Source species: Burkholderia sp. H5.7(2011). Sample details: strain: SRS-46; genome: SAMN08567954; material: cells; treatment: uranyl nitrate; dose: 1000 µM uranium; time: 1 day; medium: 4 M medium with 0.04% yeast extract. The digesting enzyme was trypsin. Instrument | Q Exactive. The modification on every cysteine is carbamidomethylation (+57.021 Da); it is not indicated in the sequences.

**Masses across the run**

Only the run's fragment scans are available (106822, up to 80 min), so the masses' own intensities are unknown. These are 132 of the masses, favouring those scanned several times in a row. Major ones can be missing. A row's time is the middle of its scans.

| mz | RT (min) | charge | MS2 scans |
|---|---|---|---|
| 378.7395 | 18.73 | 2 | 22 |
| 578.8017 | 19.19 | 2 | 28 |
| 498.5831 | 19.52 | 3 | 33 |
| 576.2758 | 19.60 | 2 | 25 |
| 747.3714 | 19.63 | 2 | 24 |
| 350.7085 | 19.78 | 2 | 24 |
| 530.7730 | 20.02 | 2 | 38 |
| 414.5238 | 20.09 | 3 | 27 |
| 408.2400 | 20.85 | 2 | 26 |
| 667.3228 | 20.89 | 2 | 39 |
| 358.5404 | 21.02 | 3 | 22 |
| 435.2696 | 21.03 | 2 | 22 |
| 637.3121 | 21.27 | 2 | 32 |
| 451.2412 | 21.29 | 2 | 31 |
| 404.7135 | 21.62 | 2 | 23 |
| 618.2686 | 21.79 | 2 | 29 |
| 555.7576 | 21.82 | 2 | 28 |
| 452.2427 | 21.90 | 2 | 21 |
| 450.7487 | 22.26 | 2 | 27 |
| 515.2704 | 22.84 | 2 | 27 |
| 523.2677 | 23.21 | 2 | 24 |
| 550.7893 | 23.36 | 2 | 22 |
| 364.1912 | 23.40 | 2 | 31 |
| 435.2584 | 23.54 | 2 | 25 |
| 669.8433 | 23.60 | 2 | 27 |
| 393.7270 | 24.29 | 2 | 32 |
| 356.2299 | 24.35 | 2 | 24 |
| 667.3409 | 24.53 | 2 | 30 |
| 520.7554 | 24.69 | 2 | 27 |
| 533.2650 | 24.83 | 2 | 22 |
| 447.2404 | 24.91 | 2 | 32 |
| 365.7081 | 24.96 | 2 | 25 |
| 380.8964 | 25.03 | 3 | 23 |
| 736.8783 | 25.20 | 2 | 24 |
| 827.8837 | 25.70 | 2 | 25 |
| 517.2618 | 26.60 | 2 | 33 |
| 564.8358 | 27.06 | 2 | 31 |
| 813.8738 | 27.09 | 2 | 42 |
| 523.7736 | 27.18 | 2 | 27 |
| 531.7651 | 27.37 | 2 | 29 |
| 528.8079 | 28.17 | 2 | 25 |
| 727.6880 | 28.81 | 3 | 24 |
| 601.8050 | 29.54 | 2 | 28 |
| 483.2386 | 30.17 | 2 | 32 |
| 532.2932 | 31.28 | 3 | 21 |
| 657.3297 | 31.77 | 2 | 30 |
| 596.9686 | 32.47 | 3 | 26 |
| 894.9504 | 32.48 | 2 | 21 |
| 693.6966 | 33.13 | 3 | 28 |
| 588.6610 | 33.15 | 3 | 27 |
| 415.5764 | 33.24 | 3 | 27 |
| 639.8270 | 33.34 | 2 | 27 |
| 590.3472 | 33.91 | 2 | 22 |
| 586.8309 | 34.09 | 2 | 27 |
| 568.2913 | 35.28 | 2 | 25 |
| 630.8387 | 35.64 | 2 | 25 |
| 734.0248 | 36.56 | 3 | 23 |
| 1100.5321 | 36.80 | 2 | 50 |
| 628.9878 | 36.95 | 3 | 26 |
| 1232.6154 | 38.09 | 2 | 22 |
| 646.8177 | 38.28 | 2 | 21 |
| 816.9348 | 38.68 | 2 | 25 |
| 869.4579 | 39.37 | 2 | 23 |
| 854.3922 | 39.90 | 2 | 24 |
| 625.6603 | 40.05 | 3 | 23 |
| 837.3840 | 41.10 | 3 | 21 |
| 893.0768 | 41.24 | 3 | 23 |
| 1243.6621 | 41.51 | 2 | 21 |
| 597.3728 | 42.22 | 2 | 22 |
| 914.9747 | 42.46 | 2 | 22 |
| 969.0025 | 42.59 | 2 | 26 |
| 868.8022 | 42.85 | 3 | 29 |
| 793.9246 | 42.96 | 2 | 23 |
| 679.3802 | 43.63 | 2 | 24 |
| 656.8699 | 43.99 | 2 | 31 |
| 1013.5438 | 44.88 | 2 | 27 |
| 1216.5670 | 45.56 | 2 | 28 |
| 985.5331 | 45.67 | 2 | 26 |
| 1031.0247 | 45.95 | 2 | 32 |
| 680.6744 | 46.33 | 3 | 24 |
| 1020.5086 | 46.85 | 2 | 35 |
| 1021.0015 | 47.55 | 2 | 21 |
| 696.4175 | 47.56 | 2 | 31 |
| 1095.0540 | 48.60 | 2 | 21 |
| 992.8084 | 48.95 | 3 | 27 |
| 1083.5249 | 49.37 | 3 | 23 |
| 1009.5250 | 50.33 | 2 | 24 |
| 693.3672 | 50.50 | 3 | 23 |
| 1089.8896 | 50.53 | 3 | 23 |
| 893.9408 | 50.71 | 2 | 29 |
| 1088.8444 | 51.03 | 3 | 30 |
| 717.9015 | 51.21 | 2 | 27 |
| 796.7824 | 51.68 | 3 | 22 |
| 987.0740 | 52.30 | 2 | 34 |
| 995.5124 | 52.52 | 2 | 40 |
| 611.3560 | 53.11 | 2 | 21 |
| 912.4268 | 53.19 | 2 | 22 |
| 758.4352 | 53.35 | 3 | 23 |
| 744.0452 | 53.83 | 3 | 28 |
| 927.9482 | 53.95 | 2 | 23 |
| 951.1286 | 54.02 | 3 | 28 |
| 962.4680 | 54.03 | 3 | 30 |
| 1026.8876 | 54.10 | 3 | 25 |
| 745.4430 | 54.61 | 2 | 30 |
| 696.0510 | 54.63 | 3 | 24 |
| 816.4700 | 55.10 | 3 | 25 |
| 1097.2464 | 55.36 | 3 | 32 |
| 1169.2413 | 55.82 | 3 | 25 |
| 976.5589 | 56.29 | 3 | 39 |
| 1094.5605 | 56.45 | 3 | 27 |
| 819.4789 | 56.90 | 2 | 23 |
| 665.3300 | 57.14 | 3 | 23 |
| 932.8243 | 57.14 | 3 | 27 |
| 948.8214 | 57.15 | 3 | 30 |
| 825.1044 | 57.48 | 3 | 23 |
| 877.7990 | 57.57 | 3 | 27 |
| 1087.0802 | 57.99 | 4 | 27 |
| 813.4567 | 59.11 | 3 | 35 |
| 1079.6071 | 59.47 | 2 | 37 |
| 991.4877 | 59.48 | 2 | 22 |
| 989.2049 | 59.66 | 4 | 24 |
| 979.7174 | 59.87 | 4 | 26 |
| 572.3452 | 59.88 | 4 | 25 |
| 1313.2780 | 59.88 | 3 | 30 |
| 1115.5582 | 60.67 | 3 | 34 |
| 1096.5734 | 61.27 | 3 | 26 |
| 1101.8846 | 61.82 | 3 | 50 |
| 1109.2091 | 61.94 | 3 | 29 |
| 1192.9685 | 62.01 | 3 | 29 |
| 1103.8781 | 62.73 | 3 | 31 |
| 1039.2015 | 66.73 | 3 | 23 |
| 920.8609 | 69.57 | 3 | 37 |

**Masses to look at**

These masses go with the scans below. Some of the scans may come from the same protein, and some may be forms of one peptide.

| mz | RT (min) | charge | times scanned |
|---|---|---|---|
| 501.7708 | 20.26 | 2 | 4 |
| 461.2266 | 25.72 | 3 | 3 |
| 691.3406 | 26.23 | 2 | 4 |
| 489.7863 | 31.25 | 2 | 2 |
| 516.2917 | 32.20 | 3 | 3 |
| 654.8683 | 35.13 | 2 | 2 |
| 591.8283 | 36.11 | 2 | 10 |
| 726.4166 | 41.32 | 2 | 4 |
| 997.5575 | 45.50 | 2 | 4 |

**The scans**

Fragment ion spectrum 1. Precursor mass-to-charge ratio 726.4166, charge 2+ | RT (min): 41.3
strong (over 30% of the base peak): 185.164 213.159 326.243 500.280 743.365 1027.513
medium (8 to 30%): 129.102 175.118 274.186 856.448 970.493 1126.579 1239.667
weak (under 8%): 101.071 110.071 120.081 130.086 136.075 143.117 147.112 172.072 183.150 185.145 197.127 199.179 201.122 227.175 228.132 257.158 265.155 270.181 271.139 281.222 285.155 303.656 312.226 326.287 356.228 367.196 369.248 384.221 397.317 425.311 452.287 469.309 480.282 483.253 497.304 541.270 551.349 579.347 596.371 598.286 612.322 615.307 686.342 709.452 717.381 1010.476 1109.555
Shortlist:
1. VILVGNLGADPEVR | high
Source protein: Single-stranded DNA-binding protein (WL73_05325, A0A107ERP6, Burkholderia ubonensis)
Labelled peaks: int(GN) at 172.072, y1 at 175.118, a2 at 185.164, int(IL-CO) at 199.179, b2 at 213.159, int(IL) at 227.175, int(NL) at 228.132, y2-NH3 at 257.158, int(LVG) at 270.181, int(VGN) at 271.139, y2 at 274.186, int(GNL) at 285.155, b3 at 326.243, int(LVGN) at 384.221, a4 at 397.317, b4 at 425.311, y4-NH3 at 483.253, y4 at 500.280, b6-NH3 at 579.347, b6 at 596.371, y5-NH3 at 598.286, y5 at 615.307, y6 at 686.342, b7 at 709.452, y7 at 743.365, y8 at 856.448, y9 at 970.493, y10 at 1027.513, y11-NH3 at 1109.555, y11 at 1126.579, y12 at 1239.667

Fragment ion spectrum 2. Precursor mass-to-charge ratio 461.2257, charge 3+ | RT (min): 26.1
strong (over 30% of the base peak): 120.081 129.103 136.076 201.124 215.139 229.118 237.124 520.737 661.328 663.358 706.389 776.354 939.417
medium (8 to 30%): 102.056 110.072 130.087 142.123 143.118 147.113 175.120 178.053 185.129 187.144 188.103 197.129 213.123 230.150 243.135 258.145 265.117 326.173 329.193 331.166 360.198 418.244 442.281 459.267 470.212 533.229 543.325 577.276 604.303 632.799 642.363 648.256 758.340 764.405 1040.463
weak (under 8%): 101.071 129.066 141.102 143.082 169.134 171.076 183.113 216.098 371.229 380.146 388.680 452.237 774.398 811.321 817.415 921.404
Shortlist:
1. VELTYDGADRDK | very high
Source protein: Dienelactone hydrolase family protein (DM43_5866, A0AA88Z6N1, Burkholderia cepacia)
Labelled peaks: int(GA-CO) at 101.071, Imm-E at 102.056, int(GA) at 129.066, y1-H2O at 129.103, y1-NH3 at 130.087, Imm-Y at 136.076, y1 at 147.113, int(LT-CO) at 187.144, int(LT-H2O) at 197.129, a2 at 201.124, int(LT) at 215.139, b2 at 229.118, int(TY-CO) at 237.124, int(EL) at 243.135, int(TY) at 265.117, y6++ at 331.166, int(TYD) at 380.146, y7++ at 388.680, y3 at 418.244, y8++ at 470.212, y9++ at 520.737, y10++ at 577.276, y5 at 604.303, y11-H2O++ at 632.799, y6 at 661.328, y7-H2O at 758.340, y7 at 776.354, y8-H2O at 921.404, y8 at 939.417, y9 at 1040.463

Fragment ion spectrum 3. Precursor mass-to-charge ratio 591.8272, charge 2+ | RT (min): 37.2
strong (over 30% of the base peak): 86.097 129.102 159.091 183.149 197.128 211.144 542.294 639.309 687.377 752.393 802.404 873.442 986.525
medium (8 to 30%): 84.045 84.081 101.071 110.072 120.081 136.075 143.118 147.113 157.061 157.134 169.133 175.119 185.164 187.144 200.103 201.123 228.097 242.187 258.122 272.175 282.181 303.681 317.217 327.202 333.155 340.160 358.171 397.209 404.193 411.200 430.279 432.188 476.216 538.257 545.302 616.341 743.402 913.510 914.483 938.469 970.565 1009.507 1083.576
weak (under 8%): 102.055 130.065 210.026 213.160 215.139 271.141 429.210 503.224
Shortlist:
1. VPLAGAT(+27.99)DAIAR | high
Source protein: Zinc-containing alcohol dehydrogenase superfamily protein (qorA_2, A0AAE8NEP8, Burkholderia cepacia)
Labelled peaks: Imm-L/I at 86.097, a2 at 169.133, y1 at 175.119, b2 at 197.128, int(AGA) at 200.103, int(PLA) at 282.181, y4 at 430.279, y11++ at 542.294, y5 at 545.302, y8 at 802.404, y9 at 873.442, y10 at 986.525, y11 at 1083.576

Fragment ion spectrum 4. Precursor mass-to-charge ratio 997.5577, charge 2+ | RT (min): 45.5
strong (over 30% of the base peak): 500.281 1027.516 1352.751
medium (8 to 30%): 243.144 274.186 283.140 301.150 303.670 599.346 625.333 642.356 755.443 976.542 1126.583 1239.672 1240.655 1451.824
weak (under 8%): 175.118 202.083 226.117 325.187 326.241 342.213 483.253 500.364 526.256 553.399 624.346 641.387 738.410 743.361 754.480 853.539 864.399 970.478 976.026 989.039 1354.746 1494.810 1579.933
Shortlist:
1. (+43.01)-ASVNKVILVGNLGADPEVR | low
2. (+43.01)-ASVNKVIIVGNLGADPEVR | low
Mass alone cannot separate the I and L versions.
Source protein: Single-stranded DNA-binding protein (WL73_05325, A0A107ERP6, Burkholderia ubonensis)
Labelled peaks (top candidate): y1 at 175.118, b2 at 202.083, int(NK) at 243.144, y2 at 274.186, b3-H2O at 283.140, b3 at 301.150, int(VIL) at 326.241, int(VNK) at 342.213, y4-NH3 at 483.253, y4 at 500.281, b5-NH3 at 526.256, b6-H2O at 624.346, b6-NH3 at 625.333, b6 at 642.356, b7-NH3 at 738.410, y7 at 743.361, b7 at 755.443, y9 at 970.478, precursor-NH3++ at 989.039, y10 at 1027.516, y11 at 1126.583, y12 at 1239.672, y13 at 1352.751, y14 at 1451.824, b15 at 1494.810, y15 at 1579.933

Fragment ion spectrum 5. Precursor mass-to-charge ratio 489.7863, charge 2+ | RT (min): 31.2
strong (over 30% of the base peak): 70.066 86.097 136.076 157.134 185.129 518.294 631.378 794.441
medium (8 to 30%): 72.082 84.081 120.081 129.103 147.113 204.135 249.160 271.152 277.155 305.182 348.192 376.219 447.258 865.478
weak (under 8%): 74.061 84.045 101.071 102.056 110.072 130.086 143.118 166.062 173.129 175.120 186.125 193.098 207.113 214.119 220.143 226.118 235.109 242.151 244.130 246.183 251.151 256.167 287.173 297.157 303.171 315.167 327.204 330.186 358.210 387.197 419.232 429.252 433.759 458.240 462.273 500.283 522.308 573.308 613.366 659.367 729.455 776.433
Shortlist:
1. LAYLAAATGK | very high
Source protein: a variant or close relative of Dienelactone hydrolase family protein (DM43_5866, A0AA88Z6N1, Burkholderia cepacia)
Labelled peaks: Imm-T at 74.061, Imm-K-NH3 at 84.081, Imm-L/I at 86.097, y1-H2O at 129.103, y1-NH3 at 130.086, Imm-Y at 136.076, y1 at 147.113, a2 at 157.134, b2 at 185.129, y2-H2O at 186.125, y2 at 204.135, int(AY-CO) at 207.113, int(AAA) at 214.119, int(AAT-H2O) at 226.118, int(AY) at 235.109, int(AAT) at 244.130, int(YL-CO) at 249.160, int(LAA) at 256.167, int(YL) at 277.155, y3-H2O at 287.173, y3 at 305.182, int(AAAT) at 315.167, int(LAAA) at 327.204, b3 at 348.192, y4-H2O at 358.210, y4 at 376.219, int(AYLA) at 419.232, y5 at 447.258, y6-H2O at 500.283, y6 at 518.294, y7-H2O at 613.366, y7 at 631.378, y8-H2O at 776.433, y8 at 794.441, y9 at 865.478

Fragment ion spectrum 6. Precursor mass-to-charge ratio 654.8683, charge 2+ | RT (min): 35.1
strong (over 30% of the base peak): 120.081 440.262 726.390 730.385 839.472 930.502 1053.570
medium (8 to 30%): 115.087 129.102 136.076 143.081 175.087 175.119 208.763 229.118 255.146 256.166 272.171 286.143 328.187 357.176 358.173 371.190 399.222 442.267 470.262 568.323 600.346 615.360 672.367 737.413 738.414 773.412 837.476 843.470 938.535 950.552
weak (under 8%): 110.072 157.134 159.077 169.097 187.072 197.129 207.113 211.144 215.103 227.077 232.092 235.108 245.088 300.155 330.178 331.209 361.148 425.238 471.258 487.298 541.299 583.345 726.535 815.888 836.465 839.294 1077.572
Shortlist:
1. AAIDVLAAQPSPR | very high
Source protein: UDP-N-acetylmuramoyl-tripeptide--D-alanyl-D-alanine ligase (murF, A0AB74D6M3, Burkholderia ubonensis)
Labelled peaks: a2 at 115.087, b2 at 143.081, y1 at 175.119, int(DV) at 215.103, int(ID) at 229.118, y2-NH3 at 255.146, b3 at 256.166, y2 at 272.171, int(AID) at 300.155, int(IDV) at 328.187, b4 at 371.190, int(AIDV) at 399.222, a5 at 442.267, b5 at 470.262, b6 at 583.345, y7 at 726.390, y8 at 839.472, y9 at 938.535, y10 at 1053.570
Probable second peptide in the scan: SGSFSIDQGVGVR [z=2] - b3 at 232.092, y3 at 331.209, y5 at 487.298, y6 at 615.360, y7 at 730.385, y8 at 843.470, y9 at 930.502, y10 at 1077.572

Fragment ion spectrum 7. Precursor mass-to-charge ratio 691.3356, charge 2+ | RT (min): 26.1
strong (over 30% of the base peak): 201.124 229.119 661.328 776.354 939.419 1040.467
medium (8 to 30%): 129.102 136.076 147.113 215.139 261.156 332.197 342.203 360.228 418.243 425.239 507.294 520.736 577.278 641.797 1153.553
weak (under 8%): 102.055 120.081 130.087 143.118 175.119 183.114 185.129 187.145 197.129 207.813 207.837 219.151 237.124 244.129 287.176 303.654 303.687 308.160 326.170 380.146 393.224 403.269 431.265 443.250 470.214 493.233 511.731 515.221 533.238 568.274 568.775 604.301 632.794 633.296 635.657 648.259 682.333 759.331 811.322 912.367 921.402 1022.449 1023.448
The same neutral mass as scan 2, at another charge and at about the same time. The peaks in common include scan 2's y5, y6, y7, y8, y8++, y9, y9++ and y10++.
Shortlist:
1. VELTYDGADRDK | very high
Source protein: Dienelactone hydrolase family protein (DM43_5866, A0AA88Z6N1, Burkholderia cepacia)
Labelled peaks: Imm-E at 102.055, y1-H2O at 129.102, y1-NH3 at 130.087, Imm-Y at 136.076, y1 at 147.113, int(LT-CO) at 187.145, int(LT-H2O) at 197.129, a2 at 201.124, int(LT) at 215.139, b2 at 229.119, y2-H2O at 244.129, b3 at 342.203, int(TYD) at 380.146, y3 at 418.243, b4-H2O at 425.239, b4 at 443.250, y8++ at 470.214, int(LTYD) at 493.233, y9-H2O++ at 511.731, y9++ at 520.736, y10-H2O++ at 568.274, y10++ at 577.278, y5 at 604.301, y11-H2O++ at 632.794, y11-H2O++ isotope at 633.296, y11++ at 641.797, y6 at 661.328, precursor-H2O++ at 682.333, y7-NH3 at 759.331, y7 at 776.354, y8-H2O at 921.402, y8 at 939.419, y9-H2O at 1022.449, y9-NH3 at 1023.448, y9 at 1040.467, y10 at 1153.553

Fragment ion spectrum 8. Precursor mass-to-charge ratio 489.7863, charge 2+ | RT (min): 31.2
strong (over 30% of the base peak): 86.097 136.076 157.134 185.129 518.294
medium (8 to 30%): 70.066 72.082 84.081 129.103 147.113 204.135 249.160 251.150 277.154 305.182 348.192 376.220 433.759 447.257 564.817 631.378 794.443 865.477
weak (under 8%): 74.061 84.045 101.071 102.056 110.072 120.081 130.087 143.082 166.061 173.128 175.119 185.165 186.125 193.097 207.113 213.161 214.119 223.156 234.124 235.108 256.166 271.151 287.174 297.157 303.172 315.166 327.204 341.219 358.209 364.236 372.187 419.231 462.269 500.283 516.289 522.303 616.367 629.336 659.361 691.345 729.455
The same precursor as scan 5 and at about the same time. The peaks in common include that scan's y2, y3, y4, y5, y6, y7, y8 and y9.
Shortlist:
1. LAYLAAATGK | very high
Source protein: a variant or close relative of Dienelactone hydrolase family protein (DM43_5866, A0AA88Z6N1, Burkholderia cepacia)
Labelled peaks: Imm-T at 74.061, Imm-K-NH3 at 84.081, Imm-L/I at 86.097, y1-H2O at 129.103, y1-NH3 at 130.087, Imm-Y at 136.076, int(AA) at 143.082, y1 at 147.113, a2 at 157.134, b2 at 185.129, y2-H2O at 186.125, y2 at 204.135, int(AY-CO) at 207.113, int(AAA) at 214.119, int(AY) at 235.108, int(YL-CO) at 249.160, int(LAA) at 256.166, int(YL) at 277.154, y3-H2O at 287.174, y3 at 305.182, int(AAAT) at 315.166, int(LAAA) at 327.204, b3 at 348.192, y4-H2O at 358.209, y4 at 376.220, int(AYLA) at 419.231, y5 at 447.257, y6-H2O at 500.283, y6 at 518.294, y7 at 631.378, y8 at 794.443, y9 at 865.477

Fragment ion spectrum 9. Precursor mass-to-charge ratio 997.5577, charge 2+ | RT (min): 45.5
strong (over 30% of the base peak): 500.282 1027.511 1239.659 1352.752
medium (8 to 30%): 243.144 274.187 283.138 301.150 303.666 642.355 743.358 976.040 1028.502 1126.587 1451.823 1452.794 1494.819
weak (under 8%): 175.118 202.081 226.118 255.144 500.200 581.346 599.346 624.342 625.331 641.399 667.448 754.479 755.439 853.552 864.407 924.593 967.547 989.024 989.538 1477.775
Shortlist:
1. (+43.01)-ASVNKVILVGNLGADPEVR | low
2. (+43.01)-ASVNKVIIVGNLGADPEVR | low
Mass alone cannot separate the I and L versions.
Source protein: Single-stranded DNA-binding protein (WL73_05325, A0A107ERP6, Burkholderia ubonensis)
Labelled peaks (top candidate): y1 at 175.118, b2 at 202.081, int(NK) at 243.144, y2 at 274.187, b3-H2O at 283.138, b3 at 301.150, y4 at 500.282, b6-H2O at 624.342, b6-NH3 at 625.331, b6 at 642.355, y7 at 743.358, b7 at 755.439, y10 at 1027.511, y11 at 1126.587, y12 at 1239.659, y13 at 1352.752, y14 at 1451.823, b15 at 1494.819

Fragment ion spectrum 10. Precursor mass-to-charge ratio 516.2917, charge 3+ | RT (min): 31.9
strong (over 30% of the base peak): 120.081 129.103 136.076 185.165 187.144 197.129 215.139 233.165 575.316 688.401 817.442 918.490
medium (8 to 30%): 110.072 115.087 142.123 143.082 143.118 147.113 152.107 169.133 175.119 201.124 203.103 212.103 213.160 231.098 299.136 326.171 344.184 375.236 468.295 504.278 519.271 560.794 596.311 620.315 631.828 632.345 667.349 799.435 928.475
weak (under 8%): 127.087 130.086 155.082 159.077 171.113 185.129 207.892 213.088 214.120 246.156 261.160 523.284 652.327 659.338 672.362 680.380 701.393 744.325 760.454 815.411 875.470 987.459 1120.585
Shortlist:
1. VIAAASSADKLALCR via the M+1 peak | very high
Source protein: Zinc-containing alcohol dehydrogenase superfamily protein (qorA_2, A0AAE8NEP8, Burkholderia cepacia)
Labelled peaks: y1 at 175.119, a2 at 185.165, b2 at 213.160, y4 at 519.271, y10++ at 560.794, y11++ at 596.311, y12++ at 631.828, y13++ at 667.349, y6 at 760.454, y7 at 875.470, y10 at 1120.585

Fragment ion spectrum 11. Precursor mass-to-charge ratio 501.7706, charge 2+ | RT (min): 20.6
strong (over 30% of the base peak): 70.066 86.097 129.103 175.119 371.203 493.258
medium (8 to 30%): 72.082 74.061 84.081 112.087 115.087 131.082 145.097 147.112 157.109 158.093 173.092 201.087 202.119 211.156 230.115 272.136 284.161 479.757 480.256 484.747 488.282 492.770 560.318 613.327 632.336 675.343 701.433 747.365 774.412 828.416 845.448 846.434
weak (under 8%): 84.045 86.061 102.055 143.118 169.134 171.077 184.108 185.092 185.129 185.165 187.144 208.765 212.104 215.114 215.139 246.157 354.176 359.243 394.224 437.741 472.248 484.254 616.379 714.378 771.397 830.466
Shortlist:
1. RVDELTGGR | very high
Source protein: Zinc-containing alcohol dehydrogenase superfamily protein (qorA_2, A0AAE8NEP8, Burkholderia cepacia)
Labelled peaks: Imm-V at 72.082, Imm-T at 74.061, Imm-E-H2O at 84.045, Imm-L/I at 86.097, Imm-E at 102.055, Imm-R-NH3 at 112.087, y1-H2O at 157.109, y1-NH3 at 158.093, y1 at 175.119, int(LT-CO) at 187.144, y2-NH3 at 215.114, int(LT) at 215.139, y3-NH3 at 272.136, b3-NH3 at 354.176, b3 at 371.203, precursor-H2O++ at 492.770, precursor-NH3++ at 493.258, b5 at 613.327, y6 at 632.336, b6 at 714.378, y7 at 747.365, b7 at 771.397, b8 at 828.416, y8 at 846.434

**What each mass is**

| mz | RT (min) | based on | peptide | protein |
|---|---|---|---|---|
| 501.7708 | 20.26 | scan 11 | RVDELTGGR | Zinc-containing alcohol dehydrogenase superfamily protein (A0AAE8NEP8) |
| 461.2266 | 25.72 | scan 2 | VELTYDGADRDK | Dienelactone hydrolase family protein (A0AA88Z6N1) |
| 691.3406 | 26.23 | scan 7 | VELTYDGADRDK | Dienelactone hydrolase family protein (A0AA88Z6N1) |
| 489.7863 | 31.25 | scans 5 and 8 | LAYLAAATGK | a variant or close relative of Dienelactone hydrolase family protein (A0AA88Z6N1) |
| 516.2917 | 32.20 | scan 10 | VIAAASSADKLALCR via the M+1 peak | Zinc-containing alcohol dehydrogenase superfamily protein (A0AAE8NEP8) |
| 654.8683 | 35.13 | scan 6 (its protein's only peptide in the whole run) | AAIDVLAAQPSPR | murF (rests on one peptide) |
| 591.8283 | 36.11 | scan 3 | VPLAGAT(+27.99)DAIAR | Zinc-containing alcohol dehydrogenase superfamily protein (A0AAE8NEP8) |
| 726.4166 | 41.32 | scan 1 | VILVGNLGADPEVR | Single-stranded DNA-binding protein (A0A107ERP6) |
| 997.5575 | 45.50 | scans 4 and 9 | (+43.01)-ASVNKVILVGNLGADPEVR (I or L uncertain) | Single-stranded DNA-binding protein (A0A107ERP6) |

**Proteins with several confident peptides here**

- Scans 1, 4 and 9: 2 peptides of Single-stranded DNA-binding protein (WL73_05325, A0A107ERP6, Burkholderia ubonensis). These scans cover residues 2-20 of its 183 residues.
- Scans 2, 5, 7 and 8: 2 peptides of Dienelactone hydrolase family protein (DM43_5866, A0AA88Z6N1, Burkholderia cepacia) or of its close relatives.
- Scans 3, 10 and 11: 3 peptides of Zinc-containing alcohol dehydrogenase superfamily protein (qorA_2, A0AAE8NEP8, Burkholderia cepacia). These scans cover residues 167-181, 199-207 and 299-310 of its 326 residues.